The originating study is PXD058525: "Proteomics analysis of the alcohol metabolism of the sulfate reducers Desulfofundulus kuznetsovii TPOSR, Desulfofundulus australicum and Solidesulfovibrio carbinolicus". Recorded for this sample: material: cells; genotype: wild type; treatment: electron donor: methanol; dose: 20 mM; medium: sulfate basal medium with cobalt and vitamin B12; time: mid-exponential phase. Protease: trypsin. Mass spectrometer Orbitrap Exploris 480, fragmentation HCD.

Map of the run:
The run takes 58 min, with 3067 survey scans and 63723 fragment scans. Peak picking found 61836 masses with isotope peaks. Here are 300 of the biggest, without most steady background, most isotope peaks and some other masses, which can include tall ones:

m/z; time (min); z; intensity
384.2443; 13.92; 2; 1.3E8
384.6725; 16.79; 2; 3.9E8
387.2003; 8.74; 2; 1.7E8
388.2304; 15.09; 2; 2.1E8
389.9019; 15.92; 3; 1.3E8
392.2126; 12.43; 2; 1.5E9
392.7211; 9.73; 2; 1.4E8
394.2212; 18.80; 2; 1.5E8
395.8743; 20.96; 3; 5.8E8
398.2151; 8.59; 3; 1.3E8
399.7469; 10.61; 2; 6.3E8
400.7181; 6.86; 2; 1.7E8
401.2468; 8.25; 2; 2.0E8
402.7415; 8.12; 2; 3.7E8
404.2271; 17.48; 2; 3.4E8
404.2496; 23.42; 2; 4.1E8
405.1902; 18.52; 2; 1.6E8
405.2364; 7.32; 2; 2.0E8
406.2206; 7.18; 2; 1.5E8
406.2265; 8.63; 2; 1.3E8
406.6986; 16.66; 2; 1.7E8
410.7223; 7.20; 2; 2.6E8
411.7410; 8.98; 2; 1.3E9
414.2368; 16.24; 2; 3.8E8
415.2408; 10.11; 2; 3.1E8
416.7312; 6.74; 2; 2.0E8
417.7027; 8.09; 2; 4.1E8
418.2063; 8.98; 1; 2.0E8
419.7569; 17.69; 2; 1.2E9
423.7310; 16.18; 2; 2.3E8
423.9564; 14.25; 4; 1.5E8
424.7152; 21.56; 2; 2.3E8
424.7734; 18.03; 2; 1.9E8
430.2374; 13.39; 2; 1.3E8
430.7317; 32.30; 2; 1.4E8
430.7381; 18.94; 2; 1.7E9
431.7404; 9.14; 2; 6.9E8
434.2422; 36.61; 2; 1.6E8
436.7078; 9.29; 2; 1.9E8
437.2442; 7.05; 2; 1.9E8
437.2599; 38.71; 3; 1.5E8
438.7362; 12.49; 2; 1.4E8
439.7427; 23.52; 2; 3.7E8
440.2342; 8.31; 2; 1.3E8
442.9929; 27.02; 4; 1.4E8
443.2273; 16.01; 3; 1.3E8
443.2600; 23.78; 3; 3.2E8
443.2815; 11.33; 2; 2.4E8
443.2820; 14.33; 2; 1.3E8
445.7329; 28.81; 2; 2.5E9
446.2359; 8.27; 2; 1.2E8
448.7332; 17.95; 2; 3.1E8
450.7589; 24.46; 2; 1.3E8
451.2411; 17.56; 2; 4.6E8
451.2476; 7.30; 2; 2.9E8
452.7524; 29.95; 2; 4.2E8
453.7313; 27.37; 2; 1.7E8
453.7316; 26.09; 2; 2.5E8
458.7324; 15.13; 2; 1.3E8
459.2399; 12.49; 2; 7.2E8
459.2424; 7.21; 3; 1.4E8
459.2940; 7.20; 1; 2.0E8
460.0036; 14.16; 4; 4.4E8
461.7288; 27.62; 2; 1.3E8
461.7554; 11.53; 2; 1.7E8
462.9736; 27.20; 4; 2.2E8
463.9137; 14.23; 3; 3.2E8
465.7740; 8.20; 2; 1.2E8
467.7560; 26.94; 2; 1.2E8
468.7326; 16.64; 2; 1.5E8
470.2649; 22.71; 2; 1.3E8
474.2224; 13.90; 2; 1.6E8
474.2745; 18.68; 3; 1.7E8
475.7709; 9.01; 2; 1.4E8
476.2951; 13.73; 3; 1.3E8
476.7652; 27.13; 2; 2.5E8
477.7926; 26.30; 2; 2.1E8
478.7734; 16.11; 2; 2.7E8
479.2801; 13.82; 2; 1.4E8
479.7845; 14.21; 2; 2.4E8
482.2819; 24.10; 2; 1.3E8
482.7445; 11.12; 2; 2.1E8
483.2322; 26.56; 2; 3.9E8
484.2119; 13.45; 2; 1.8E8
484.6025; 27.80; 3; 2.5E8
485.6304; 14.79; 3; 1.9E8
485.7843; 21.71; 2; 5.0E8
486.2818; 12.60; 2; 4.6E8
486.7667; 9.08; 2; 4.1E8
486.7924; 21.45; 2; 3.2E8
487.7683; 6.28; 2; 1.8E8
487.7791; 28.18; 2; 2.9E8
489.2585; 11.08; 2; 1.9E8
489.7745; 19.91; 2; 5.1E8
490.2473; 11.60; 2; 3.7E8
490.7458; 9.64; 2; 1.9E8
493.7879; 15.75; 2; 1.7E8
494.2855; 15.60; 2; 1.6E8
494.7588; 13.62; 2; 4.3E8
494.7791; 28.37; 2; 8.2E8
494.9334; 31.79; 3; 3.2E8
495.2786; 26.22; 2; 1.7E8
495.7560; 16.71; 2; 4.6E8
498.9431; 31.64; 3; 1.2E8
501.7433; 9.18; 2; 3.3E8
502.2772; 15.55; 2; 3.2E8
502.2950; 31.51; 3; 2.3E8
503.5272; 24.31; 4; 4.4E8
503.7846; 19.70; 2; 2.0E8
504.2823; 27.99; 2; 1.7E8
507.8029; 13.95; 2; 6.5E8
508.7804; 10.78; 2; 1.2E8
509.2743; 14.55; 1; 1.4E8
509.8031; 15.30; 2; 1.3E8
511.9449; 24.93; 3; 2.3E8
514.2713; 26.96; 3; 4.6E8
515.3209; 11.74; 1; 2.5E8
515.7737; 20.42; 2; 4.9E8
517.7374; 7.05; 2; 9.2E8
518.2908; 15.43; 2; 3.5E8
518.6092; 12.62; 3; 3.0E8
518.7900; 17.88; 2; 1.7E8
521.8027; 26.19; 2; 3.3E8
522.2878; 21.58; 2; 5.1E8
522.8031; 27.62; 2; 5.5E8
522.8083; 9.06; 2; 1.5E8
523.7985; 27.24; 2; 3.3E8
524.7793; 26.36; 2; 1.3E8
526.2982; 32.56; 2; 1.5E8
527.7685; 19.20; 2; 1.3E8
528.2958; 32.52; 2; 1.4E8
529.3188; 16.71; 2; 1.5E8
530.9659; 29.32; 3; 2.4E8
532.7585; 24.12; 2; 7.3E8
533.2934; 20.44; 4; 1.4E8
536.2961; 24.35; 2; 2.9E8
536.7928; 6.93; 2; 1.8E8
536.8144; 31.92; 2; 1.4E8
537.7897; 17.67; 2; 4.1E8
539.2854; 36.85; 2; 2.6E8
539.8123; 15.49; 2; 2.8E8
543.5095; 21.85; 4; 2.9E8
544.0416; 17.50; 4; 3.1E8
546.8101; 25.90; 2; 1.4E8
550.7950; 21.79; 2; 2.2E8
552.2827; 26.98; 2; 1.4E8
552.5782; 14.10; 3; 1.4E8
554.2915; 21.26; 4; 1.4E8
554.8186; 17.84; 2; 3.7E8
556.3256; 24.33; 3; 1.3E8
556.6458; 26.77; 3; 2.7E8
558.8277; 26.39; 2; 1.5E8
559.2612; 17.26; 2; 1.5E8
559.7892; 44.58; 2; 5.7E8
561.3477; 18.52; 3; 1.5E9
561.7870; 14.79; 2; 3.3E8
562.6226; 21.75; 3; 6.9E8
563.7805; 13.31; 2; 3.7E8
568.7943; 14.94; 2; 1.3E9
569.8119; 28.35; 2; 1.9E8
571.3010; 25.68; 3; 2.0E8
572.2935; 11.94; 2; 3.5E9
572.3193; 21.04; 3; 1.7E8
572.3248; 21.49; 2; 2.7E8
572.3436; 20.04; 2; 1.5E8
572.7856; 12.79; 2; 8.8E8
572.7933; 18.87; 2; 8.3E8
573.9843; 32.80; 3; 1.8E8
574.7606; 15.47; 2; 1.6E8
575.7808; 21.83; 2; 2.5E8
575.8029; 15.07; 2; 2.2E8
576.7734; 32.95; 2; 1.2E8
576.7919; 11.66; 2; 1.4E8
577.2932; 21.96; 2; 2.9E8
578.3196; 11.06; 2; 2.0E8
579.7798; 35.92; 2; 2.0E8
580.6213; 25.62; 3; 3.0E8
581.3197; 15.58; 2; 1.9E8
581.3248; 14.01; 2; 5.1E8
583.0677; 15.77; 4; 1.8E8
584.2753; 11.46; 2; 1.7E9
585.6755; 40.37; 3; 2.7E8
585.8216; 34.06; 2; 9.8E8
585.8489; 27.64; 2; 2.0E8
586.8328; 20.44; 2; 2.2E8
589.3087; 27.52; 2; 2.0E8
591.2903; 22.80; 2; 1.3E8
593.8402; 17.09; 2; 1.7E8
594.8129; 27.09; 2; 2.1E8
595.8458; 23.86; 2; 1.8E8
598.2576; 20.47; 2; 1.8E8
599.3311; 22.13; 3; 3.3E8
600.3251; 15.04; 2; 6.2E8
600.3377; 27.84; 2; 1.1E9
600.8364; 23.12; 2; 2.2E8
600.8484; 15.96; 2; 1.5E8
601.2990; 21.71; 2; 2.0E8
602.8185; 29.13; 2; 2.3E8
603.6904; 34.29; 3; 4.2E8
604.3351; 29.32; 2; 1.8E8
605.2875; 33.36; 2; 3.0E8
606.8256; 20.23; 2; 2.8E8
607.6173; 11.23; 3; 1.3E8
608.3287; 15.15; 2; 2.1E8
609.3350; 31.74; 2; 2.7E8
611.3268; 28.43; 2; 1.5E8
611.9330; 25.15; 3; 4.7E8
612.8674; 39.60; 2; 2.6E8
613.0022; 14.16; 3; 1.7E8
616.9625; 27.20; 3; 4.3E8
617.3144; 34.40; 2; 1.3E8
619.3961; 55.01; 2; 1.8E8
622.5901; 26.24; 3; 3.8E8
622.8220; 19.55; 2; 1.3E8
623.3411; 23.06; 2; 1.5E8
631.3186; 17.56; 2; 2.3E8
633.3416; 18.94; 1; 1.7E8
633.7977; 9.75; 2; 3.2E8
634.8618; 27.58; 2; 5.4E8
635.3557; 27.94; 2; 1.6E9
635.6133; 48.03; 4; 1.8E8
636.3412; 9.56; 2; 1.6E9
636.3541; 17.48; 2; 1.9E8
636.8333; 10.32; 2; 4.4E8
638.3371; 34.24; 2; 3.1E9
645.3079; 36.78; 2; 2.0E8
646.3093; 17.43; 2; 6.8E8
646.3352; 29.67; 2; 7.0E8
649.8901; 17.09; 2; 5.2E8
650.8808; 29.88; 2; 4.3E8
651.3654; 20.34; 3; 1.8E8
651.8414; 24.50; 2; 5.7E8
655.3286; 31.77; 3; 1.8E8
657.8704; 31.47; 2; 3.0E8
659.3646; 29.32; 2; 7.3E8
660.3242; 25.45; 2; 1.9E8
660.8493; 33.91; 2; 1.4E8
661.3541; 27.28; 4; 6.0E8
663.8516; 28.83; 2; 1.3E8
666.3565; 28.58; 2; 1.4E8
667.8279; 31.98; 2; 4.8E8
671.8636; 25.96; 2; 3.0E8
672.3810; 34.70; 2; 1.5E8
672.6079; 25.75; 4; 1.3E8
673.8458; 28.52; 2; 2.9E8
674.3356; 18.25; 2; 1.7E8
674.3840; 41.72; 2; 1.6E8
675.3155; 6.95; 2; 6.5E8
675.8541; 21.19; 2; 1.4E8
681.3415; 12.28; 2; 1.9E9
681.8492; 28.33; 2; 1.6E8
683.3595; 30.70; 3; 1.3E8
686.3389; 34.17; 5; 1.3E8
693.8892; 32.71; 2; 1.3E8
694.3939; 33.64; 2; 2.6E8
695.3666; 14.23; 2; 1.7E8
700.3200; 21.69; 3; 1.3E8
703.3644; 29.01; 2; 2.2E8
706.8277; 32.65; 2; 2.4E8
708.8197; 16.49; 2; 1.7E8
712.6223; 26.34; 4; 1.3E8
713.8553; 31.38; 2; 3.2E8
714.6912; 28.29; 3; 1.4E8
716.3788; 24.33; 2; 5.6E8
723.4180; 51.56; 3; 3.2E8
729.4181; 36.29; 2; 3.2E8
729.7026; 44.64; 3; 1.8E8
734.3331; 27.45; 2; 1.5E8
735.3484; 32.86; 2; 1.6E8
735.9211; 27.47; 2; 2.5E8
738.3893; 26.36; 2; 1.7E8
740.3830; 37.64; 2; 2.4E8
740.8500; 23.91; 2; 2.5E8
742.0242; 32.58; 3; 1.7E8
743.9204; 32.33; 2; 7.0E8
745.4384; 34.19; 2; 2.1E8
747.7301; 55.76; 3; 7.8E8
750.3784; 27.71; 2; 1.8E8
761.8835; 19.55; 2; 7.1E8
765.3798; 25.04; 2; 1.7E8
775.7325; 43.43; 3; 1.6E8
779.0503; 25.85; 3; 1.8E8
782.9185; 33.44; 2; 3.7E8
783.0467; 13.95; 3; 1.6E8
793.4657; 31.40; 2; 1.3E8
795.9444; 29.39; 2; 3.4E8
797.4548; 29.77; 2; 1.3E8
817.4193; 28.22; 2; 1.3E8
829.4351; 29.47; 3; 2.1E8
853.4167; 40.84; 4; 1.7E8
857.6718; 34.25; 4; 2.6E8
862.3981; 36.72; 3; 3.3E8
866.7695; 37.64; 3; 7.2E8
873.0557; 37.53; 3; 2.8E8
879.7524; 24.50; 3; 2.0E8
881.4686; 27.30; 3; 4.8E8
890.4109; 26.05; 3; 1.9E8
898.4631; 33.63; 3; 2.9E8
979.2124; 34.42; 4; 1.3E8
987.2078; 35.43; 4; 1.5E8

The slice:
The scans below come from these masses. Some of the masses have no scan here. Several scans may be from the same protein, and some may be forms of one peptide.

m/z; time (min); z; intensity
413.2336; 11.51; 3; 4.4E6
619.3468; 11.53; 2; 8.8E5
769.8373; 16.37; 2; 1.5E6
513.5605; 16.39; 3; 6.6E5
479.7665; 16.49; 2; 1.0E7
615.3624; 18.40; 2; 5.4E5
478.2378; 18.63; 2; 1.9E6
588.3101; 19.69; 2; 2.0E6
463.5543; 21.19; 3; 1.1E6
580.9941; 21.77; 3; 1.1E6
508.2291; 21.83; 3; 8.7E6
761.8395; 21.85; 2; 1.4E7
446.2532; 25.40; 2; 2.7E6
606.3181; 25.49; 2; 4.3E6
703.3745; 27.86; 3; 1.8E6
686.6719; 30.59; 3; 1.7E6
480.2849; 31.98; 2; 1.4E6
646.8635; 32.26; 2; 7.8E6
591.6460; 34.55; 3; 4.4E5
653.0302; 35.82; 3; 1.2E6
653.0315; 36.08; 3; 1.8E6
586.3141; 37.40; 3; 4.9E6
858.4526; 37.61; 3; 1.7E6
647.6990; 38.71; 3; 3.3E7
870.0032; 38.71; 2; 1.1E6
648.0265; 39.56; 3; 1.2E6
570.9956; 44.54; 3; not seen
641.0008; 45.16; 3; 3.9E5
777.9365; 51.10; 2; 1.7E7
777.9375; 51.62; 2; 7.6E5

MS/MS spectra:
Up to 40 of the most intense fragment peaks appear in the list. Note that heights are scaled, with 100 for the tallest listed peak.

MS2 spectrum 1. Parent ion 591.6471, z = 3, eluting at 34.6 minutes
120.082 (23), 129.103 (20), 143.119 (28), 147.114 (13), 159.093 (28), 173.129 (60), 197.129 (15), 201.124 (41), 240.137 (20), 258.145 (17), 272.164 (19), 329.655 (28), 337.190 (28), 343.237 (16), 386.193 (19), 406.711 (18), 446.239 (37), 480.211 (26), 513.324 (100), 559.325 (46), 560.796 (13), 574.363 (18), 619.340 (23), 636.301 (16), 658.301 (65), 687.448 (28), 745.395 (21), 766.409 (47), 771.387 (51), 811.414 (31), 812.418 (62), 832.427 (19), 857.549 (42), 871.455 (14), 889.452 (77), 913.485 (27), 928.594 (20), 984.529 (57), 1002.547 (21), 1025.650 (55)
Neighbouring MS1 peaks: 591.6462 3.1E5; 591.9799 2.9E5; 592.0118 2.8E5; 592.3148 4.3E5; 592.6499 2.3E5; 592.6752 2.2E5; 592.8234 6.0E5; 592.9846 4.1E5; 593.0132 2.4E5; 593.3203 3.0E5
Proposed peptide: M(+15.99)REPQLLGSWLEAAR [99%]
Protein: 2TM domain-containing protein (C3Y92_12765, A0A4P6HPN3, Solidesulfovibrio carbinolicus)
Peak annotations:
imm W 159.093
internal-LGS-H2O 240.137
internal-LGS 258.145
b5++ 329.655
b6++ 386.193
y4+ 446.239
y5+ 559.325
b5+ 658.301
y6+ 745.395
b6+ 771.387
y7+ 832.427
y8-H2O+ 871.455
y8+ 889.452
y9-H2O+ 984.529
y9+ 1002.547

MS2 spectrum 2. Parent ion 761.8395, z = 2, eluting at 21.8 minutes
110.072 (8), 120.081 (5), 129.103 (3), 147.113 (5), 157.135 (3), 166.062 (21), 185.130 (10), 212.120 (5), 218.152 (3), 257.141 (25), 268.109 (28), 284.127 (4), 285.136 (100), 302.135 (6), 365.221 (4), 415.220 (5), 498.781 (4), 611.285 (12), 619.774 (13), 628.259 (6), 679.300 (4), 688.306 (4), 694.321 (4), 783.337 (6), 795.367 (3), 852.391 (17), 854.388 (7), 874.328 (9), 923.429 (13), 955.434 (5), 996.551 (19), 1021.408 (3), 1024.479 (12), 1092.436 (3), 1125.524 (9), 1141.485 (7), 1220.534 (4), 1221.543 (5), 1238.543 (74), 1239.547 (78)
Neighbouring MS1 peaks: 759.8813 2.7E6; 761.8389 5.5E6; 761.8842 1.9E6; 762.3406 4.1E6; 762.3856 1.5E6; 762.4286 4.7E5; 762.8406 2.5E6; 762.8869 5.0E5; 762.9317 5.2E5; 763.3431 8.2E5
Proposed peptide: FHPGETAGDMDFAK [99%]
Protein: Phosphoglycerate kinase (pgk, A0A4P6HL23, Solidesulfovibrio carbinolicus)
Peak annotations:
imm H 110.072
imm F 120.081
y1-H2O+ 129.103
y1+ 147.113
y2+ 218.152
a2+ 257.141
internal-PGE 284.127
b2+ 285.136
internal-ETA 302.135
y3+ 365.221
y5+ 611.285
y12++ 619.774
y13-H2O++ 679.300
y13++ 688.306
y7+ 783.337
y8+ 854.388
y9+ 955.434
y11+ 1141.485
y12-H2O+ 1220.534
y12-H2O+ isotope 1221.543
y12+ 1238.543
y12+ isotope 1239.547

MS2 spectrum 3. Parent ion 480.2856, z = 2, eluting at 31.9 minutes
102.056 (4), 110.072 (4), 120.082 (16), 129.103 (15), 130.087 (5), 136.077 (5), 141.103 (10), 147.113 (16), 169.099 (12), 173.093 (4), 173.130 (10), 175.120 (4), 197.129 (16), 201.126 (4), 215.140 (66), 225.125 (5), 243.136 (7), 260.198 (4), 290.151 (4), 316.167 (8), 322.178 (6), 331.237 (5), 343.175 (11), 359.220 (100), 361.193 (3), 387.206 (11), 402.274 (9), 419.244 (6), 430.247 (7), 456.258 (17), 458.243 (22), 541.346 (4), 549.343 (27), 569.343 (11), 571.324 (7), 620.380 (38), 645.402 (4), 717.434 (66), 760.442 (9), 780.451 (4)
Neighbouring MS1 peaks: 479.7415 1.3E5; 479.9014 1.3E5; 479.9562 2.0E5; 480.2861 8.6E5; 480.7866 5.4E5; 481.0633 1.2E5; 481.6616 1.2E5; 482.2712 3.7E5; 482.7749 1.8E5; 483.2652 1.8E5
Proposed peptide: ELPAFAALK [99%]
Protein: Phosphoglycerate kinase (pgk, A0A4P6HL23, Solidesulfovibrio carbinolicus)
Peak annotations:
a1+ 102.056
imm F 120.082
y1-H2O+ 129.103
y1-NH3+ 130.087
internal-PA-CO 141.103
y1+ 147.113
internal-PA 169.099
a2+ 215.140
b2-H2O+ 225.125
b2+ 243.136
y2+ 260.198
internal-AFA 290.151
internal-PAF 316.167
b3-H2O+ 322.178
y3+ 331.237
y7++ 359.220
internal-PAFA 387.206
y4+ 402.274
internal-PAFAA 458.243
y5+ 549.343
internal-PAFAAL 571.324
y6+ 620.380
y7+ 717.434

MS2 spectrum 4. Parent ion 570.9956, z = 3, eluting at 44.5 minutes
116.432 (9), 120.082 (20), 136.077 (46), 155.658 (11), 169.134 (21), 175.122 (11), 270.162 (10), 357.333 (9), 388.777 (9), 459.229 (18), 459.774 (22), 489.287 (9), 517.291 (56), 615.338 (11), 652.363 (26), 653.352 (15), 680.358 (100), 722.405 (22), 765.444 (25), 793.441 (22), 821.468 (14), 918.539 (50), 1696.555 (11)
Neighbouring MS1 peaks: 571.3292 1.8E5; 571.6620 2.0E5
Proposed peptide: RGVGFYLPVDFIISK [90%]
Protein: Phosphoglycerate kinase (pgk, A0A4P6HL23, Solidesulfovibrio carbinolicus)
Peak annotations:
imm F 120.082
imm Y 136.077
internal-PVDF 459.229
y8++ 459.774
b5+ 517.291
a6+ 652.363
b6+ 680.358
y6+ 722.405
a7+ 765.444
b7+ 793.441
y7+ 821.468
y8+ 918.539

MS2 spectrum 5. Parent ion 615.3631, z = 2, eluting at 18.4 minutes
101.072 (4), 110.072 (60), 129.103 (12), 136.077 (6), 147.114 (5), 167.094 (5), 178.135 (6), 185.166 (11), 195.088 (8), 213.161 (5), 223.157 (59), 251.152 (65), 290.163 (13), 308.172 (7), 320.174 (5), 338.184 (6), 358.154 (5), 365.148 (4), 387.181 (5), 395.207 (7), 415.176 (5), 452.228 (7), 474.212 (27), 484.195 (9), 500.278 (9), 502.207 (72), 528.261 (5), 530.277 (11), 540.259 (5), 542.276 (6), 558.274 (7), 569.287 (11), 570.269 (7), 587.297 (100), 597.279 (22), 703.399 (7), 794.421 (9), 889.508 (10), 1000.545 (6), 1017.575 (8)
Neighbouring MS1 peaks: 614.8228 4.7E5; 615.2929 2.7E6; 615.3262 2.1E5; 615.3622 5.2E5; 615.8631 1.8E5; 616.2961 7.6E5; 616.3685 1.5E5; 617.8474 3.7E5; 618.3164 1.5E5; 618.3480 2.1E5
Proposed peptide: IVQSVTEQVVK [90%]
Protein: Malate dehydrogenase (mdh, A0A1M6BJ77, Desulfofundulus thermosubterraneus)
Peak annotations:
imm Q 101.072
y1-H2O+ 129.103
y1+ 147.114
a2+ 185.166
b2+ 213.161
y9-H2O++ 500.278
y6+ 703.399
y8+ 889.508
y9-NH3+ 1000.545
y9+ 1017.575

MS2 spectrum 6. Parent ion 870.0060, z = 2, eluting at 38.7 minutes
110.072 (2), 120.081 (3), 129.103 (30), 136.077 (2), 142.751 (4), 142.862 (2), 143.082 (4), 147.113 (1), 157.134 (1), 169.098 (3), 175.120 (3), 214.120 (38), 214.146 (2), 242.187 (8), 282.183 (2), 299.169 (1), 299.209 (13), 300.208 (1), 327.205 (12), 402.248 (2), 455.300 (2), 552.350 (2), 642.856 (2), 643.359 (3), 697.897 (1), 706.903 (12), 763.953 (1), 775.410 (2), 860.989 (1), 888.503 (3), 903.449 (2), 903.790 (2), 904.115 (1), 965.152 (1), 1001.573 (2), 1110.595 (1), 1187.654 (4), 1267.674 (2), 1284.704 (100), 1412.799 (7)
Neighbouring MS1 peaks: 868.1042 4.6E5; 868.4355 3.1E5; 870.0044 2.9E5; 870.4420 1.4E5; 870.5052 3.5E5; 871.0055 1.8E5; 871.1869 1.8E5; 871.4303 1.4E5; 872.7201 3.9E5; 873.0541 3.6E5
Proposed peptide: AAALKPGEILMLENLR [99%]
Protein: Phosphoglycerate kinase (pgk, A0A4P6HL23, Solidesulfovibrio carbinolicus)
Peak annotations:
b2+ 143.082
y1+ 175.120
b3+ 214.120
internal-LK 242.187
a4+ 299.209
b4+ 327.205
y3+ 402.248
b5+ 455.300
b6+ 552.350
y11++ 642.856
y11++ isotope 643.359
y12-H2O++ 697.897
y12++ 706.903
y6+ 775.410
p-H2O++ 860.989
y7+ 888.503
y10+ 1187.654
y11-NH3+ 1267.674
y11+ 1284.704
y12+ 1412.799

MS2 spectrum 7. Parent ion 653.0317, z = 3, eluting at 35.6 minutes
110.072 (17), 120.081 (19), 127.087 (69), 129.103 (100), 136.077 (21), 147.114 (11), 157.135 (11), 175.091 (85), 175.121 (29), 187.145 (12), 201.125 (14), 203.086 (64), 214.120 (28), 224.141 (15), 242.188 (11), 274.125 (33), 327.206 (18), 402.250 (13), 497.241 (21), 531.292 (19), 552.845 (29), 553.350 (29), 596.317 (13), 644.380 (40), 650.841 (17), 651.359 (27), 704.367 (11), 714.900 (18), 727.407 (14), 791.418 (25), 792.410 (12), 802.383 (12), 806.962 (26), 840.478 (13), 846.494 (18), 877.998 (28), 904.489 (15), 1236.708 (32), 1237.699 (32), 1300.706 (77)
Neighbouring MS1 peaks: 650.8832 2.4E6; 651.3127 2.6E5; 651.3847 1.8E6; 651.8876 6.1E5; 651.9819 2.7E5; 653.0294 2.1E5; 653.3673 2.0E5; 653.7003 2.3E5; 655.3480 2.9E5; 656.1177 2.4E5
Proposed peptide: AMAAALKPGEILM(+15.99)LENLR [99%]
Protein: Phosphoglycerate kinase (pgk, A0A4P6HL23, Solidesulfovibrio carbinolicus)
Peak annotations:
a2+ 175.091
y1+ 175.121
b2+ 203.086
internal-AAA 214.120
internal-LK 242.188
b3+ 274.125
internal-AAAL 327.206
y3+ 402.250
y4+ 531.292
y5+ 644.380
y11++ 650.841
y12++ 714.900
y6+ 791.418
y14++ 806.962
y16++ 877.998
y7+ 904.489
y11-CH4SO+ 1236.708
y11+ 1300.706

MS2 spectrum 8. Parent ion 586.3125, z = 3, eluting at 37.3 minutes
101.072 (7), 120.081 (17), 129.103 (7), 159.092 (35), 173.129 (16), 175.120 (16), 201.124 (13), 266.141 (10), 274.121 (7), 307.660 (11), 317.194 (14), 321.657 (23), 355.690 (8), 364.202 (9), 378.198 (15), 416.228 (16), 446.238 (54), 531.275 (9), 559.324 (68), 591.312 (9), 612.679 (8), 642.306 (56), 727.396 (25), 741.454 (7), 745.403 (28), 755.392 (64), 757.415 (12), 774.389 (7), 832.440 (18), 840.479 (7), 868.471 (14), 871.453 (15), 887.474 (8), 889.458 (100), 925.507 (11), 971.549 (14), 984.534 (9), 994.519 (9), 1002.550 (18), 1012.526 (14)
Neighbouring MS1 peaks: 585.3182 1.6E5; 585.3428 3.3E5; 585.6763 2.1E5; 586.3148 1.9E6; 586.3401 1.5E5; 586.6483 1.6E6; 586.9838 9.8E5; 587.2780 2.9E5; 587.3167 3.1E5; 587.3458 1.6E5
Compared with scan 1, this peptide measures about 16.00 Da lighter. Recurring here: that scan's y4+, y5+, y6+, y7+, y8+ and y9+. Moved by the same mass, divided by the ion's charge: scan 1's b5+ to 642.306, b5++ to 321.657, b6+ to 755.392, b6++ to 378.198.
Proposed peptide: MREPQLLGSWLEAAR [99%]
Protein: 2TM domain-containing protein (C3Y92_12765, A0A4P6HPN3, Solidesulfovibrio carbinolicus)
Peak annotations:
imm Q 101.072
imm W 159.092
y1+ 175.120
internal-SW 274.121
y3+ 317.194
b5++ 321.657
y6-H2O++ 364.202
b6++ 378.198
y4+ 446.238
y5+ 559.324
b5+ 642.306
y6-H2O+ 727.396
y6+ 745.403
b6+ 755.392
y7+ 832.440
a7+ 840.479
b7+ 868.471
y8-H2O+ 871.453
y8+ 889.458
b8+ 925.507
y9-H2O+ 984.534
b9-H2O+ 994.519
y9+ 1002.550
b9+ 1012.526

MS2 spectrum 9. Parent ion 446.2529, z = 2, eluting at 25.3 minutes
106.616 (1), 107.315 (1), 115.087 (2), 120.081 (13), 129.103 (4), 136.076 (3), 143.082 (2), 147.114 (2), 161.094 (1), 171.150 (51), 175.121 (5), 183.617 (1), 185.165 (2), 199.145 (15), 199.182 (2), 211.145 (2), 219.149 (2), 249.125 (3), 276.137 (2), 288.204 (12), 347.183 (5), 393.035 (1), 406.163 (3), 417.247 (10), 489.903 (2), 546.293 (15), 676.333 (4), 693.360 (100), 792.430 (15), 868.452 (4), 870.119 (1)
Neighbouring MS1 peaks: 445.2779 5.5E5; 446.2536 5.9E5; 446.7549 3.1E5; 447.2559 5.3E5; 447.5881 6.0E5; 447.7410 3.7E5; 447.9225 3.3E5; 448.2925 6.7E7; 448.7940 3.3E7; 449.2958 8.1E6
Proposed peptide: VVFEELR [99%]
Protein: Uncharacterized protein (C3Y92_19740, A0A4P6I5J0, Solidesulfovibrio carbinolicus)
Peak annotations:
imm F 120.081
a2+ 171.150
y1+ 175.121
b2+ 199.145
y2+ 288.204
y5++ 347.183
internal-FEE 406.163
y3+ 417.247
y4+ 546.293
y5-NH3+ 676.333
y5+ 693.360
y6+ 792.430

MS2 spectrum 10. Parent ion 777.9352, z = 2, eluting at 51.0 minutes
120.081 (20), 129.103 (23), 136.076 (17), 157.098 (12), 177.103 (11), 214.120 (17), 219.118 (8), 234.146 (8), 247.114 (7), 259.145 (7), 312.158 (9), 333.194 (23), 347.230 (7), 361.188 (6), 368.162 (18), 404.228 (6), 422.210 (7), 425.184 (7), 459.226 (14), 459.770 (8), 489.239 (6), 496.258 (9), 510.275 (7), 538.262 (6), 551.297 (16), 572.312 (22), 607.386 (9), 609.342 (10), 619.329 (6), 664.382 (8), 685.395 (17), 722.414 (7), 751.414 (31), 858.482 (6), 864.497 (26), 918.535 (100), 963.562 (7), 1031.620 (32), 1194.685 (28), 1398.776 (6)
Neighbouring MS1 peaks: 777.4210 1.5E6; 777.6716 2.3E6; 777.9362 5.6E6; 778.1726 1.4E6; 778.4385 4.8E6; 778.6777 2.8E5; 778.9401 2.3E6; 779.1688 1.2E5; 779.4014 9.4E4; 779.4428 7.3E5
Compared with scan 4, the neutral mass is about 156.11 Da lighter. Recurring here: scan 4's y6+, y8+ and y8++. Shifted by that mass: scan 4's b5+ to 361.188 (b4+ here).
Proposed peptide: GVGFYLPVDFIISK [99%]
Protein: Phosphoglycerate kinase (pgk, A0A4P6HL23, Solidesulfovibrio carbinolicus)
Peak annotations:
imm F 120.081
a2+ 129.103
imm Y 136.076
b2+ 157.098
b3+ 214.120
y2+ 234.146
internal-PVD 312.158
a4+ 333.194
y3+ 347.230
b4+ 361.188
internal-GFY 368.162
internal-PVDF 459.226
y8++ 459.770
internal-PVDFI 572.312
y5+ 607.386
b6-H2O+ 619.329
internal-PVDFII 685.395
y6+ 722.414
y8+ 918.535
y9+ 1031.620
y10+ 1194.685
y12+ 1398.776
Probably mixed in: M(+15.99)VELLKQPQYKPMNVAEQVISLFAGTR, charge 4, m/z 777.42; its peaks: b2+ 247.114, y4+ 404.228, b4+ 489.239, y5+ 551.297, y6+ 664.382, y7+ 751.414, b7+ 858.482, y8+ 864.497, y9+ 963.562

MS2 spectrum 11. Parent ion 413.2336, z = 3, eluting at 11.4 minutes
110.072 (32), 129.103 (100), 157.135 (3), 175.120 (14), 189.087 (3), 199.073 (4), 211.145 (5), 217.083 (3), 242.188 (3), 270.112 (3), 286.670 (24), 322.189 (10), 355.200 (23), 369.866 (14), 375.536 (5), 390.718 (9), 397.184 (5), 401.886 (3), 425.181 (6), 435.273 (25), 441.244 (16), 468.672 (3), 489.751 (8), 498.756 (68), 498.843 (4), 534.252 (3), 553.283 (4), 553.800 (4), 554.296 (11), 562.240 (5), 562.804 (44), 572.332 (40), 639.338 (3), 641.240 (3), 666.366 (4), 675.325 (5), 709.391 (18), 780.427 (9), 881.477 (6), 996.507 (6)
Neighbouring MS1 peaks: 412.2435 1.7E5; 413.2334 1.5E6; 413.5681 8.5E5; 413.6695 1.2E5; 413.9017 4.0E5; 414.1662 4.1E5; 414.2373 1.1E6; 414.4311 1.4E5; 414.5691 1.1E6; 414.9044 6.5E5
Proposed peptide: LKDTAHHLFR [99%]
Protein: Uncharacterized protein (C3Y92_19740, A0A4P6I5J0, Solidesulfovibrio carbinolicus)
Peak annotations:
imm H 110.072
y1+ 175.120
internal-DT-CO 189.087
internal-DT-H2O 199.073
internal-DT 217.083
b2+ 242.188
y4++ 286.670
y2+ 322.189
y5++ 355.200
y9+++ 375.536
y6++ 390.718
internal-DTAH 425.181
y3+ 435.273
y7++ 441.244
y8-H2O++ 489.751
y8++ 498.756
y9-H2O++ 553.800
y9-NH3++ 554.296
y9++ 562.804
y4+ 572.332
b6+ 666.366
y5+ 709.391
y6+ 780.427
y7+ 881.477
y8+ 996.507

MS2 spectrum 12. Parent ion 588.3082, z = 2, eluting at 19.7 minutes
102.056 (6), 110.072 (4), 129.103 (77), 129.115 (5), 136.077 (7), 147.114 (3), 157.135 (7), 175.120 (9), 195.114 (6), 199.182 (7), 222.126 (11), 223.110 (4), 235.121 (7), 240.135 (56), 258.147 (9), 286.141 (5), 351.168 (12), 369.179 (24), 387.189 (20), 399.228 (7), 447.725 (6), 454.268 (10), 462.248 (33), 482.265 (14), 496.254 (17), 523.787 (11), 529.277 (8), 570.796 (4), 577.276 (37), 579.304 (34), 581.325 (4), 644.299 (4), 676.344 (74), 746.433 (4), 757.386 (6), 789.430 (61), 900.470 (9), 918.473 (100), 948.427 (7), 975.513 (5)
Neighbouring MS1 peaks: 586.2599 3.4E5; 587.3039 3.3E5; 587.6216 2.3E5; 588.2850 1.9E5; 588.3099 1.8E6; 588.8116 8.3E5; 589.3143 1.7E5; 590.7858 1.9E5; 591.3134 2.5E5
Proposed peptide: EKEIVDTWR [99%]
Protein: Uncharacterized protein (C3Y92_19740, A0A4P6I5J0, Solidesulfovibrio carbinolicus)
Peak annotations:
a1+ 102.056
imm R 129.115
y1+ 175.120
b2-H2O+ 240.135
b2+ 258.147
b3-H2O+ 369.179
b3+ 387.189
y3+ 462.248
b4-H2O+ 482.265
y8++ 523.787
y4+ 577.276
p-H2O++ 579.304
y5+ 676.344
y6+ 789.430
y7-H2O+ 900.470
y7+ 918.473

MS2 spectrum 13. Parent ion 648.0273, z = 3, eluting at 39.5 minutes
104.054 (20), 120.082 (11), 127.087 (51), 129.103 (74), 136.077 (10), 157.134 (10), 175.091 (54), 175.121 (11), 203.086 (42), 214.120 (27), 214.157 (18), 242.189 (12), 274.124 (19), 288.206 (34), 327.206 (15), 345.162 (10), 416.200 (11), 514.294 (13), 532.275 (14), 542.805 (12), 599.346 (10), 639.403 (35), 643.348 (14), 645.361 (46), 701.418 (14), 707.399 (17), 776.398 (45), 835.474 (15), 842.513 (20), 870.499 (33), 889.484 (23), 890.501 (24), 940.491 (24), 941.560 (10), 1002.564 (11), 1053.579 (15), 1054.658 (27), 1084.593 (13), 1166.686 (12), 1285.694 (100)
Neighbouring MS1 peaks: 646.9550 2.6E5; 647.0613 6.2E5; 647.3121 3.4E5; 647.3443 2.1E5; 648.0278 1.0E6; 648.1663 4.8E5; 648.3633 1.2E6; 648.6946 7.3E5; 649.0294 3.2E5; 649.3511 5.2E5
Against scan 7, this peptide measures about 15.01 Da lighter. The peaks in common include that scan's b2+, b3+ and y1+. Moved by the same mass, divided by the ion's charge: that scan's y6+ to 776.398, y7+ to 889.484, y11+ to 1285.694, y11++ to 643.348, y12++ to 707.399.
Proposed peptide: AMAAALKPGEILMLEN(+0.98)LR [98%]
Protein: Phosphoglycerate kinase (pgk, A0A4P6HL23, Solidesulfovibrio carbinolicus)
Peak annotations:
imm M 104.054
a2+ 175.091
y1+ 175.121
b2+ 203.086
internal-AAA 214.120
internal-LK 242.189
b3+ 274.124
y2+ 288.206
internal-AAAL 327.206
b4+ 345.162
b5+ 416.200
y4+ 532.275
y11++ 643.348
y5+ 645.361
y12++ 707.399
y6+ 776.398
y16++ 870.499
y7+ 889.484
b10+ 940.491
y8+ 1002.564
b11+ 1053.579
b12+ 1166.686
y11+ 1285.694

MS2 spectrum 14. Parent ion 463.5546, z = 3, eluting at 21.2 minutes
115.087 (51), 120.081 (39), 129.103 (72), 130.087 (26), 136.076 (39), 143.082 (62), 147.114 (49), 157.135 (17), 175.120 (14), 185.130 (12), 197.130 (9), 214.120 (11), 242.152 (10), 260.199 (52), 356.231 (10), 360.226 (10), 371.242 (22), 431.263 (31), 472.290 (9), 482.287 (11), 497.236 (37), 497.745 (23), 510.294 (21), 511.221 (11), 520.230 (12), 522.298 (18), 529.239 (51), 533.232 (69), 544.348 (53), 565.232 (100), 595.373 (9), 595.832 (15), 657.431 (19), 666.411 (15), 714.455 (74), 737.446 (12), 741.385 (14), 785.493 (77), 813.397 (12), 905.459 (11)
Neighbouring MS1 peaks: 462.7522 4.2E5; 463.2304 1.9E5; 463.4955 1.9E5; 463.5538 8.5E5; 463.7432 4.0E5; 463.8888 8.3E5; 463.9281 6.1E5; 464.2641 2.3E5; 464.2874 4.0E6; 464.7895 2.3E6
Proposed peptide: unidentified
A peptide near this m/z would explain some peaks: AAAGLLAAAAK, charge 2, m/z 464.29; its peaks: b2+ 143.082, y1+ 147.114, b3+ 214.120, y4+ 360.226, y5+ 431.263, y6+ 544.348, y7+ 657.431, y8+ 714.455, y9+ 785.493

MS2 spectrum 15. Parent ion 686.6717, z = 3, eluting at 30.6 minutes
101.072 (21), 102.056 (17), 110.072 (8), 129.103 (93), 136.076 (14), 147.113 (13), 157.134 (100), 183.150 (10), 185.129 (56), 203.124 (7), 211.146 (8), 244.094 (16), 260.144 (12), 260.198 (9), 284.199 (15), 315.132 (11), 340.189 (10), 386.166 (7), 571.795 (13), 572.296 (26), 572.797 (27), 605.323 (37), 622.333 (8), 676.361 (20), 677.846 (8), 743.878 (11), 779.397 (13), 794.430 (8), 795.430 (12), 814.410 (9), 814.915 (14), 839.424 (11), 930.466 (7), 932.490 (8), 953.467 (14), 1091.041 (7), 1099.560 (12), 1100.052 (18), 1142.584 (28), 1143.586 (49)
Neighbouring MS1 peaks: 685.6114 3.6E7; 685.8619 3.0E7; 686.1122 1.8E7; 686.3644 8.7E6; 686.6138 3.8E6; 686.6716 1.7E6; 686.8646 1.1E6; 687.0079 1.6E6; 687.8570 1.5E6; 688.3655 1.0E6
Proposed peptide: LKEDAYQQQNYAPWFR isolated at M+1 [85%]
Protein: Uncharacterized protein (C3Y92_19740, A0A4P6I5J0, Solidesulfovibrio carbinolicus)
Peak annotations:
imm Q 101.072
imm E 102.056
imm Y 136.076
y4+ 605.323
y5+ 676.361
y6+ 839.424
y7+ 953.467

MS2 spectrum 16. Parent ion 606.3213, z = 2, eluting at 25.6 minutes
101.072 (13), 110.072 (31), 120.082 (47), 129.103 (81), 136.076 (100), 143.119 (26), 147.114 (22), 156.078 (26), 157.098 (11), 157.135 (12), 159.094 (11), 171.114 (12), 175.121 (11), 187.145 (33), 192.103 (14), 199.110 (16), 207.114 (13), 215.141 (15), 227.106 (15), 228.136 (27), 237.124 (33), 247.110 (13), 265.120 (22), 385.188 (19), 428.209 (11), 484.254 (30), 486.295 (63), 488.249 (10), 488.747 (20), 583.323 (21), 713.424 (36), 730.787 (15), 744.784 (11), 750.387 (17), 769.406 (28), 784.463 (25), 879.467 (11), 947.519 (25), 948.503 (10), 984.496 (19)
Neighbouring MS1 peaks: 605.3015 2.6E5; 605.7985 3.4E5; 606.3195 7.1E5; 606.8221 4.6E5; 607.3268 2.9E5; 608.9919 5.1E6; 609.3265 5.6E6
Proposed peptide: YTYAGGIPIEK [99%]
Protein: Malate dehydrogenase (mdh, A0A1M6BJ77, Desulfofundulus thermosubterraneus)
Peak annotations:
y1-H2O+ 129.103
imm Y 136.076
y1+ 147.114
internal-GGI 228.136
a2+ 237.124
b2-H2O+ 247.110
b2+ 265.120
y4+ 486.295
y7+ 713.424
y8+ 784.463
y9+ 947.519

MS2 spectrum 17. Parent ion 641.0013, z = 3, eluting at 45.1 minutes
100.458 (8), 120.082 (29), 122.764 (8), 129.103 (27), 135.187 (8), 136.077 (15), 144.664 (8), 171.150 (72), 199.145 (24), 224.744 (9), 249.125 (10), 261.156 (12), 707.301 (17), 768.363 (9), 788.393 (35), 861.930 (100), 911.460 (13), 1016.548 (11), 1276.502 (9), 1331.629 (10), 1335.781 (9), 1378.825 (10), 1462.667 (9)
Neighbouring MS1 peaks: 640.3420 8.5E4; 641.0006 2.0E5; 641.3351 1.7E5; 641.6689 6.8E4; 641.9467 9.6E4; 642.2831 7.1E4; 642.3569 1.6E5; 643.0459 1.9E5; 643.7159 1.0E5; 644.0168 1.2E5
Proposed peptide: VVFEELRDLLGEEMNK [90%]
Protein: Uncharacterized protein (C3Y92_19740, A0A4P6I5J0, Solidesulfovibrio carbinolicus)
Peak annotations:
imm F 120.082
y1-H2O+ 129.103
a2+ 171.150
b2+ 199.145
y2+ 261.156
y6+ 707.301
y13++ 788.393
y14++ 861.930
y15++ 911.460

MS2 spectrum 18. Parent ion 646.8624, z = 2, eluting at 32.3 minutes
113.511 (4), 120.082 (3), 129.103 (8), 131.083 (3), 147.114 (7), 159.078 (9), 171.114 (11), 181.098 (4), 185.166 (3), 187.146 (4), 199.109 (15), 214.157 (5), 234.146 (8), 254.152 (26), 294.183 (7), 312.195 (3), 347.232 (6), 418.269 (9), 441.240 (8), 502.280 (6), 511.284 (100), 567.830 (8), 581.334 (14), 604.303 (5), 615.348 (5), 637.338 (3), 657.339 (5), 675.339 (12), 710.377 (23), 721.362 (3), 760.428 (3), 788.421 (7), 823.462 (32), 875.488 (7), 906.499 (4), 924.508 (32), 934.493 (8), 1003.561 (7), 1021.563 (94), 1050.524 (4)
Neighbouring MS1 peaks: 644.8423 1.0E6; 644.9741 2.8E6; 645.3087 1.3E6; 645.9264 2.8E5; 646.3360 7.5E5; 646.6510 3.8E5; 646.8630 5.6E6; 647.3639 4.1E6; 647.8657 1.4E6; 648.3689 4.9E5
Proposed peptide: ASLPTIEYALSK [99%]
Protein: Phosphoglycerate kinase (pgk, A0A4P6HL23, Solidesulfovibrio carbinolicus)
Peak annotations:
y1-H2O+ 129.103
a2+ 131.083
y1+ 147.114
b2+ 159.078
internal-PT-CO 171.114
internal-PT-H2O 181.098
internal-PT 199.109
y2+ 234.146
b3-H2O+ 254.152
internal-LPT-H2O 294.183
internal-LPT 312.195
y3+ 347.232
y4+ 418.269
internal-PTIE 441.240
y9-H2O++ 502.280
y9++ 511.284
y10++ 567.830
y5+ 581.334
internal-PTIEY 604.303
internal-PTIEYA 675.339
y6+ 710.377
y7+ 823.462
y8-H2O+ 906.499
y8+ 924.508
y9-H2O+ 1003.561
y9+ 1021.563

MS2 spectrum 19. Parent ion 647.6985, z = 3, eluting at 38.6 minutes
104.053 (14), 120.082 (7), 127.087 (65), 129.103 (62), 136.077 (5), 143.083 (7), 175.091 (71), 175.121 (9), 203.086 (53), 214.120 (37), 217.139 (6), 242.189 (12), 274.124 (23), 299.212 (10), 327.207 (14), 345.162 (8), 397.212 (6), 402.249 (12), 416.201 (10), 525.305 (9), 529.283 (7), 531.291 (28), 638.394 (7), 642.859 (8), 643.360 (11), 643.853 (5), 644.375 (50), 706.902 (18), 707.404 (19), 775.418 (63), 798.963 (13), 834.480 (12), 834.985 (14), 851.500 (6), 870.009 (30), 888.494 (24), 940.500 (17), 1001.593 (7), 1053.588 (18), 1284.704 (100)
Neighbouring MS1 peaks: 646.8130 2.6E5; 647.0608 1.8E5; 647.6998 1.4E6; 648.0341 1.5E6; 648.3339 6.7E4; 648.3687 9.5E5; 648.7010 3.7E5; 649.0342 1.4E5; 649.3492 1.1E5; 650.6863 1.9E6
Compared with scan 13, the neutral mass is about 0.99 Da lighter. Shared peaks include that scan's b2+, b3+, b4+, b5+, b10+, b11+ and y1+. Shifted by that mass: scan 13's y4+ to 531.291, y5+ to 644.375, y6+ to 775.418, y7+ to 888.494, y8+ to 1001.593.
Proposed peptide: AMAAALKPGEILMLENLR [99%]
Protein: Phosphoglycerate kinase (pgk, A0A4P6HL23, Solidesulfovibrio carbinolicus)
Peak annotations:
imm M 104.053
internal-AA 143.083
a2+ 175.091
y1+ 175.121
b2+ 203.086
internal-AAA 214.120
internal-LK 242.189
b3+ 274.124
internal-AAAL 327.207
b4+ 345.162
internal-PGEI 397.212
y3+ 402.249
b5+ 416.201
b6+ 529.283
y4+ 531.291
y11++ 642.859
y11++ isotope 643.360
y5+ 644.375
y12++ 706.902
y12++ isotope 707.404
y6+ 775.418
y14++ 798.963
y15++ 834.480
y15++ isotope 834.985
y16++ 870.009
y7+ 888.494
b10+ 940.500
y8+ 1001.593
b11+ 1053.588
y11+ 1284.704

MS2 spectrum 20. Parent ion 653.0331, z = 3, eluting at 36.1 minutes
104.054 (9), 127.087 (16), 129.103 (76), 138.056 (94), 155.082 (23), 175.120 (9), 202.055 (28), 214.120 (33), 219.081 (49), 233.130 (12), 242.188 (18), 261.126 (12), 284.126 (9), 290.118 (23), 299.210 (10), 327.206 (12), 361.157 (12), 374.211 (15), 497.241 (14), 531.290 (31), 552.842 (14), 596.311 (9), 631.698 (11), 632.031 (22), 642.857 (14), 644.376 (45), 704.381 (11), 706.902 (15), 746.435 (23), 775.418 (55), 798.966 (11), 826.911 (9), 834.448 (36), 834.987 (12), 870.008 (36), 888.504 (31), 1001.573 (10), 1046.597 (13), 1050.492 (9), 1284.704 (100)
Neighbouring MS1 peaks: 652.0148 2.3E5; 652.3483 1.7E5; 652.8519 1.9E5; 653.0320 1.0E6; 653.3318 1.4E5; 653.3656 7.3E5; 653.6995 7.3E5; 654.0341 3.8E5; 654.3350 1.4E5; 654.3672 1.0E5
The same precursor as scan 7 and at about the same time. A modification may sit on another residue here, which would move the fragments between the two sites. Shared peaks include that scan's y1+, y4+ and y5+.
Proposed peptide: AM(+15.99)AAALKPGEILMLENLR [99%]
Protein: Phosphoglycerate kinase (pgk, A0A4P6HL23, Solidesulfovibrio carbinolicus)
Peak annotations:
imm M 104.054
b2-CH4SO+ 155.082
y1+ 175.120
internal-AAA 214.120
b2+ 219.081
internal-LK 242.188
internal-PGE 284.126
b3+ 290.118
internal-AAAL 327.206
b4+ 361.157
y4+ 531.290
p-CH4SO+++ 631.698
p-CH4SO+++ isotope 632.031
y11++ 642.857
y5+ 644.376
y12++ 706.902
y6+ 775.418
y14++ 798.966
y16++ 870.008
y7+ 888.504
y11+ 1284.704

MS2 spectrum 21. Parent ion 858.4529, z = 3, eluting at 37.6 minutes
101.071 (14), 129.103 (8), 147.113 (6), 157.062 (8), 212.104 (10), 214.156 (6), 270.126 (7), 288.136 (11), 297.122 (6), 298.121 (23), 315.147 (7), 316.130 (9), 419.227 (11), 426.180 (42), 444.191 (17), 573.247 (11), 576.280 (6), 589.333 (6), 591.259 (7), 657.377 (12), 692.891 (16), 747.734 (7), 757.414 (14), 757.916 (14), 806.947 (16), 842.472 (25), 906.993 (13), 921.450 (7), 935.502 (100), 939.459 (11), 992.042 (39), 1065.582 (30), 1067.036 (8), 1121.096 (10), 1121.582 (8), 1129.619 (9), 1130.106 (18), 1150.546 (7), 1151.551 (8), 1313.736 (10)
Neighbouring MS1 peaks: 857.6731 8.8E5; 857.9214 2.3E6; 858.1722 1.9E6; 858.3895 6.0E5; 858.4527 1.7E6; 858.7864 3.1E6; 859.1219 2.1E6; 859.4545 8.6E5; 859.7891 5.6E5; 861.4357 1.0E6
Proposed peptide: EWQFLGEAVEAPQRPFVAVSGGAK [99%]
Protein: Phosphoglycerate kinase (pgk, A0A4P6HL23, Solidesulfovibrio carbinolicus)
Peak annotations:
imm Q 101.071
y1-H2O+ 129.103
y1+ 147.113
a2+ 288.136
b2-H2O+ 298.121
internal-WQ 315.147
b2+ 316.130
y5+ 419.227
b3-H2O+ 426.180
b3+ 444.191
b4-H2O+ 573.247
y7+ 589.333
b4+ 591.259
y13++ 657.377
y14++ 692.891
y15++ 757.414
y15++ isotope 757.916
y16++ 806.947
y17++ 842.472
y18++ 906.993
y19++ 935.502
y20++ 992.042
y21++ 1065.582
y22-NH3++ 1121.096
b20++ 1121.582
y22++ 1129.619
y13+ 1313.736

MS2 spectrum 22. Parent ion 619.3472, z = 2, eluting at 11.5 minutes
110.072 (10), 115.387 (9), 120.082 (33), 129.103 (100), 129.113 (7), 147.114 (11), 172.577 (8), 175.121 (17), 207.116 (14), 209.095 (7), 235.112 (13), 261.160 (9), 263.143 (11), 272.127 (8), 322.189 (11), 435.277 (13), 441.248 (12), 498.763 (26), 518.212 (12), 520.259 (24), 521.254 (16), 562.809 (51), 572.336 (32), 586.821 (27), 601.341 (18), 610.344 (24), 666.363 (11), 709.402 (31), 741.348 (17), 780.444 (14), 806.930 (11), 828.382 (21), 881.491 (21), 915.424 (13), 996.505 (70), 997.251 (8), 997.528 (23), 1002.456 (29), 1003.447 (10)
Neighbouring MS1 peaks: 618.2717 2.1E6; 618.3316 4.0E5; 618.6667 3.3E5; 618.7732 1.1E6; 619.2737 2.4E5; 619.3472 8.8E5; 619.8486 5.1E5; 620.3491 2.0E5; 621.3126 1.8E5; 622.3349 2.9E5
Same neutral mass as scan 11, in a different charge state and at about the same time. Shared peaks include that scan's y4+, y5+, y6+, y7+, y7++, y8+, y8++ and y9++.
Proposed peptide: LKDTAHHLFR [99%]
Protein: Uncharacterized protein (C3Y92_19740, A0A4P6I5J0, Solidesulfovibrio carbinolicus)
Peak annotations:
imm H 110.072
imm F 120.082
y1+ 175.121
y2+ 322.189
y3+ 435.277
y7++ 441.248
y8++ 498.763
y9++ 562.809
y4+ 572.336
p-H2O++ 610.344
b6+ 666.363
y5+ 709.402
y6+ 780.444
y7+ 881.491
y8+ 996.505

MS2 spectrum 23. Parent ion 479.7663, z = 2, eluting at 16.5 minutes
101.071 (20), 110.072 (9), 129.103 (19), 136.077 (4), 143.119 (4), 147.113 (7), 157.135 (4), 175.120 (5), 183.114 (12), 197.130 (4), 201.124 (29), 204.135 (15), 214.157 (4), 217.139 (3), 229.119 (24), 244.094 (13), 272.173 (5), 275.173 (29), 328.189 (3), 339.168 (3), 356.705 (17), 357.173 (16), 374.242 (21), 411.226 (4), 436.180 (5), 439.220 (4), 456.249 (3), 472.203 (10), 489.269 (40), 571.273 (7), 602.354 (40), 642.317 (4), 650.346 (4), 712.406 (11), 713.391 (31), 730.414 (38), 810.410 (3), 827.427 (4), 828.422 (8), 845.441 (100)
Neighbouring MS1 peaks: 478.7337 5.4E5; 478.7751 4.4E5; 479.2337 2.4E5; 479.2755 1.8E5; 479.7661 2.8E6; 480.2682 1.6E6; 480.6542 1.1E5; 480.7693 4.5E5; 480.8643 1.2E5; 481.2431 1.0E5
Proposed peptide: IDQIDVAGK [99%]
Protein: Phosphoglycerate kinase (pgk, A0A4P6HL23, Solidesulfovibrio carbinolicus)
Peak annotations:
imm Q 101.071
y1-H2O+ 129.103
y1+ 147.113
a2+ 201.124
y2+ 204.135
b2+ 229.119
internal-DQ 244.094
y3+ 275.173
internal-IDV 328.189
b3-H2O+ 339.168
y7-H2O++ 356.705
y4+ 374.242
internal-QIDV 456.249
internal-DQID 472.203
y5+ 489.269
y6+ 602.354
y7-H2O+ 712.406
y7-NH3+ 713.391
y7+ 730.414
y8-H2O+ 827.427
y8-NH3+ 828.422
y8+ 845.441

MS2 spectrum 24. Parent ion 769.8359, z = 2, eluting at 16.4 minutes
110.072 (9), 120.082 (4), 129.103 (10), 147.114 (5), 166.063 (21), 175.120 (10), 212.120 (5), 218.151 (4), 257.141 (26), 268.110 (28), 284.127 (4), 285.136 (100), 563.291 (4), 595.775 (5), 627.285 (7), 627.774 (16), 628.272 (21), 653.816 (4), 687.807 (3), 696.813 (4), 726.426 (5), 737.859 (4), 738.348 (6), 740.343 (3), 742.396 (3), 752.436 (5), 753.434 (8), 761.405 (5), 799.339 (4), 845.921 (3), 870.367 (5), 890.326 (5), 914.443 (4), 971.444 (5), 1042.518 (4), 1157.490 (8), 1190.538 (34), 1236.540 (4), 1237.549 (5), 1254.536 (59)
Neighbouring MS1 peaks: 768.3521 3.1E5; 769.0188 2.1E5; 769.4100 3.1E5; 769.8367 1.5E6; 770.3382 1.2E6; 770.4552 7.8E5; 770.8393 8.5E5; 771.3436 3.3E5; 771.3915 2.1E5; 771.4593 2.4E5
Compared with scan 2, this peptide measures about 15.99 Da heavier. Recurring here: scan 2's b2+, y1+ and y2+. Moved by the same mass: that scan's y5+ to 627.285, y7+ to 799.339, y8+ to 870.367, y11+ to 1157.490, y12+ to 1254.536.
Proposed peptide: FHPGETAGDM(+15.99)DFAK [99%]
Protein: Phosphoglycerate kinase (pgk, A0A4P6HL23, Solidesulfovibrio carbinolicus)
Peak annotations:
imm H 110.072
imm F 120.082
y1-H2O+ 129.103
y1+ 147.114
y2+ 218.151
a2+ 257.141
internal-PGE 284.127
b2+ 285.136
y5-CH4SO+ 563.291
y12-CH4SO++ 595.775
y5+ 627.285
y12++ 627.774
y12++ isotope 628.272
b7+ 740.343
y7+ 799.339
y8+ 870.367
y11+ 1157.490
y12-CH4SO+ 1190.538
y12-H2O+ 1236.540
y12-H2O+ isotope 1237.549
y12+ 1254.536

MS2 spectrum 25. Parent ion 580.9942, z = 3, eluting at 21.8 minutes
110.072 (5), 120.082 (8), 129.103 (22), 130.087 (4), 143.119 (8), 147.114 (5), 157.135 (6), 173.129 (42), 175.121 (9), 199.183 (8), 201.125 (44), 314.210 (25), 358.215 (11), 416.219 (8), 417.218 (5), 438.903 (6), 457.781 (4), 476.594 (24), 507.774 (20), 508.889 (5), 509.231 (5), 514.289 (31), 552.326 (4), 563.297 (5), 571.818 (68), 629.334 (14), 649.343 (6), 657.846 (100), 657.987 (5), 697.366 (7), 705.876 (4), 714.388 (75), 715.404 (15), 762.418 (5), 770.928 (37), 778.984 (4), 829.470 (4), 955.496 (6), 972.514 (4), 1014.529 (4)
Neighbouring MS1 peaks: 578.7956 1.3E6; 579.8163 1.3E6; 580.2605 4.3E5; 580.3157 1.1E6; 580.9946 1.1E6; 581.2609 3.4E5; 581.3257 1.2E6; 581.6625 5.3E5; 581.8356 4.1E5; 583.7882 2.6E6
Proposed peptide: SLLIGDKPSDLEAARR [99%]
Protein: D,D-heptose 1,7-bisphosphate phosphatase (C3Y92_00680, A0A4V0YQC6, Solidesulfovibrio carbinolicus)
Peak annotations:
a2+ 173.129
y1+ 175.121
b2+ 201.125
b3+ 314.210
y6++ 358.215
y13+++ 476.594
y9++ 507.774
y14+++ 514.289
y10-NH3++ 563.297
y10++ 571.818
y11++ 629.334
y12-NH3++ 649.343
y12++ 657.846
b14-NH3++ 697.366
b14++ 705.876
y13++ 714.388
y14-NH3++ 762.418
y14++ 770.928
y9+ 1014.529

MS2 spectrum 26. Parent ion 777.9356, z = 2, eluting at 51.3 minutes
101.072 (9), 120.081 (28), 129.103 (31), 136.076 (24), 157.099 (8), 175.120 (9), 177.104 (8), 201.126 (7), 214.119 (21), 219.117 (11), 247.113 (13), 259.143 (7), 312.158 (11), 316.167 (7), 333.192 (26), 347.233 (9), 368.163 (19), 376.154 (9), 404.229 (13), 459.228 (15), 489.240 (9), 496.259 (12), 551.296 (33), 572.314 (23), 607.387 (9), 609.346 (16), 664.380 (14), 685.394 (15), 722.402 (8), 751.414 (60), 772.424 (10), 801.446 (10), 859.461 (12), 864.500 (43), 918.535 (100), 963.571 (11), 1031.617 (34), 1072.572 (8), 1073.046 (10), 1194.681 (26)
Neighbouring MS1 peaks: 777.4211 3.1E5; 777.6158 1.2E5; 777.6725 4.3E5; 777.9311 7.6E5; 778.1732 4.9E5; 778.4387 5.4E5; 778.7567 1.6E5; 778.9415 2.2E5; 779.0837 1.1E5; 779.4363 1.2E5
Same precursor as scan 10 and at about the same time. Shared peaks include that scan's b2+, b3+, y3+, y5+, y6+, y8+, y9+ and y10+.
Proposed peptide: GVGFYLPVDFIISK [99%]
Protein: Phosphoglycerate kinase (pgk, A0A4P6HL23, Solidesulfovibrio carbinolicus)
Peak annotations:
imm F 120.081
a2+ 129.103
imm Y 136.076
b2+ 157.099
b3+ 214.119
internal-PVD 312.158
y3+ 347.233
internal-GFY 368.163
internal-PVDF 459.228
internal-PVDFI 572.314
y5+ 607.387
internal-PVDFII 685.394
y6+ 722.402
y8+ 918.535
y9+ 1031.617
y10+ 1194.681
Probably mixed in: M(+15.99)VELLKQPQYKPMNVAEQVISLFAGTR, charge 4, m/z 777.42; its peaks: y1+ 175.120, b2+ 247.113, y3+ 333.192, b3+ 376.154, y4+ 404.229, b4+ 489.240, y5+ 551.296, y6+ 664.380, y7+ 751.414, y8+ 864.500, y9+ 963.571

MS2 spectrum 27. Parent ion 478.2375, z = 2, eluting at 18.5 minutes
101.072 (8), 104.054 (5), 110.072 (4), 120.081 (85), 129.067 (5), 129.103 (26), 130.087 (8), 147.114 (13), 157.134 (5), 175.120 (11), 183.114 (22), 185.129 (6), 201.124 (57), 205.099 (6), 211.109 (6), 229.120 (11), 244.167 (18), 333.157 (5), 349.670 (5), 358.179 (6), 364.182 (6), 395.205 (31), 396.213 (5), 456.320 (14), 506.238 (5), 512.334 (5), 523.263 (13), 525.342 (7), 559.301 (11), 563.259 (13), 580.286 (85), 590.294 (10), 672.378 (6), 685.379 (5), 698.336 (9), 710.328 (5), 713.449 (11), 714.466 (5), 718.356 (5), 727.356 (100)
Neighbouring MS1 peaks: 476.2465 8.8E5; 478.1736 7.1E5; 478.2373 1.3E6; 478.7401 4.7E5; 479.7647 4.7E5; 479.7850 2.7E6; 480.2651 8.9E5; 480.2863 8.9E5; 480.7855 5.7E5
Proposed peptide: EVFGQGYR [99%]
Protein: Uncharacterized protein (C3Y92_19740, A0A4P6I5J0, Solidesulfovibrio carbinolicus)
Peak annotations:
imm Q 101.072
imm F 120.081
y1+ 175.120
a2+ 201.124
internal-FG 205.099
b2-H2O+ 211.109
b2+ 229.120
internal-FGQ 333.157
b3-H2O+ 358.179
y6++ 364.182
y3+ 395.205
y4-NH3+ 506.238
y4+ 523.263
y5-NH3+ 563.259
y5+ 580.286
y6-NH3+ 710.328
y6+ 727.356

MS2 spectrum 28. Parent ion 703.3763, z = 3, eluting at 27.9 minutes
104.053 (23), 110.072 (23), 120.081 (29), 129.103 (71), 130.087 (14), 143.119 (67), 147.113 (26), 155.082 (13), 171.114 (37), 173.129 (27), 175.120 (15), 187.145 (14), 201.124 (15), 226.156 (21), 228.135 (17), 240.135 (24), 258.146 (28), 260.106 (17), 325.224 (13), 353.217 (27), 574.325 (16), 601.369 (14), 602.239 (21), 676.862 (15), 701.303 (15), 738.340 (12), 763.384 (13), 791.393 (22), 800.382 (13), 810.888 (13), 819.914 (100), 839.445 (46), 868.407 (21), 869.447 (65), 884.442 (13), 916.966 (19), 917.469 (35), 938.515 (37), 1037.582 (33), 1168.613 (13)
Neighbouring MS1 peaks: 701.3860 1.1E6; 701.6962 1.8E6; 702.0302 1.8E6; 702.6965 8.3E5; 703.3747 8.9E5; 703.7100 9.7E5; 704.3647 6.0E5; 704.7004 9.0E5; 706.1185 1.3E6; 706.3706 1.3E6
Proposed peptide: GLSIVGGGDTDVVVHQAGLADK [99%]
Protein: Phosphoglycerate kinase (pgk, A0A4P6HL23, Solidesulfovibrio carbinolicus)
Peak annotations:
imm H 110.072
y1-H2O+ 129.103
y1-NH3+ 130.087
a2+ 143.119
y1+ 147.113
b2+ 171.114
internal-LS-CO 173.129
internal-LS 201.124
b3-H2O+ 240.135
b3+ 258.146
b4-H2O+ 353.217
y6+ 574.325
y13++ 676.862
y16++ 791.393
y17++ 819.914
y8+ 839.445
y18++ 869.447
y19-NH3++ 917.469
y9+ 938.515
y10+ 1037.582

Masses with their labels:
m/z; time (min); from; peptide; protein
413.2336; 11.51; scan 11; LKDTAHHLFR; Uncharacterized protein (A0A4P6I5J0)
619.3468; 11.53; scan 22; LKDTAHHLFR; Uncharacterized protein (A0A4P6I5J0)
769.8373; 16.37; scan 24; FHPGETAGDM(+15.99)DFAK; pgk
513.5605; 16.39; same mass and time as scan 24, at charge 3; FHPGETAGDM(+15.99)DFAK; pgk
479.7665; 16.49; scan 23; IDQIDVAGK; pgk
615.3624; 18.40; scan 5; IVQSVTEQVVK; mdh
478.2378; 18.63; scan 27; EVFGQGYR; Uncharacterized protein (A0A4P6I5J0)
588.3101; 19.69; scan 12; EKEIVDTWR; Uncharacterized protein (A0A4P6I5J0)
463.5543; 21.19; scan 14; unknown; -
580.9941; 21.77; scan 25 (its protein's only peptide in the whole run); SLLIGDKPSDLEAARR; D,D-heptose 1,7-bisphosphate phosphatase (A0A4V0YQC6) (rests on one peptide)
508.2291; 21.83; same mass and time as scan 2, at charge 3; FHPGETAGDMDFAK; pgk
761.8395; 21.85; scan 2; FHPGETAGDMDFAK; pgk
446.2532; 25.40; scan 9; VVFEELR; Uncharacterized protein (A0A4P6I5J0)
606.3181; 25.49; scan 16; YTYAGGIPIEK; mdh
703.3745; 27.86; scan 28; GLSIVGGGDTDVVVHQAGLADK; pgk
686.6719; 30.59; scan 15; LKEDAYQQQNYAPWFR isolated at M+1; Uncharacterized protein (A0A4P6I5J0)
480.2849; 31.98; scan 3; ELPAFAALK; pgk
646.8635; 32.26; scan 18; ASLPTIEYALSK; pgk
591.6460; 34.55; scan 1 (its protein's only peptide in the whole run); M(+15.99)REPQLLGSWLEAAR; 2TM domain-containing protein (A0A4P6HPN3) (rests on one peptide)
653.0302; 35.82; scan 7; AMAAALKPGEILM(+15.99)LENLR; pgk
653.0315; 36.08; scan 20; AM(+15.99)AAALKPGEILMLENLR; pgk
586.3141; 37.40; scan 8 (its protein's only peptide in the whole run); MREPQLLGSWLEAAR; 2TM domain-containing protein (A0A4P6HPN3) (rests on one peptide)
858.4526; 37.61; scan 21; EWQFLGEAVEAPQRPFVAVSGGAK; pgk
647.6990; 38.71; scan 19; AMAAALKPGEILMLENLR; pgk
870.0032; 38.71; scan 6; AAALKPGEILMLENLR; pgk
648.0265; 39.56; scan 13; AMAAALKPGEILMLEN(+0.98)LR; pgk
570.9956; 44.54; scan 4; RGVGFYLPVDFIISK; pgk
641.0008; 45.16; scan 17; VVFEELRDLLGEEMNK; Uncharacterized protein (A0A4P6I5J0)
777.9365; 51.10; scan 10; GVGFYLPVDFIISK; pgk
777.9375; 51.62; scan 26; GVGFYLPVDFIISK; pgk

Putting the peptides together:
- Scans 2, 3, 4, 6, 7, 10, 13, 18, 19, 20, 21, 23, 24, 26 and 28: 10 peptides of Phosphoglycerate kinase (pgk, A0A4P6HL23, Solidesulfovibrio carbinolicus). These scans cover residues 6-14, 39-50, 101-132, 175-198, 257-271, 348-369 and 388-396 of its 400 residues.
- Scans 5 and 16: 2 peptides of Malate dehydrogenase (mdh, A0A1M6BJ77, Desulfofundulus thermosubterraneus). These scans cover residues 99-109 and 186-196 of its 310 residues.
- Scans 9, 11, 12, 15, 17, 22 and 27: 6 peptides of Uncharacterized protein (C3Y92_19740, A0A4P6I5J0, Solidesulfovibrio carbinolicus). These scans cover residues 41-56, 62-71, 97-112, 185-192 and 243-251 of its 256 residues.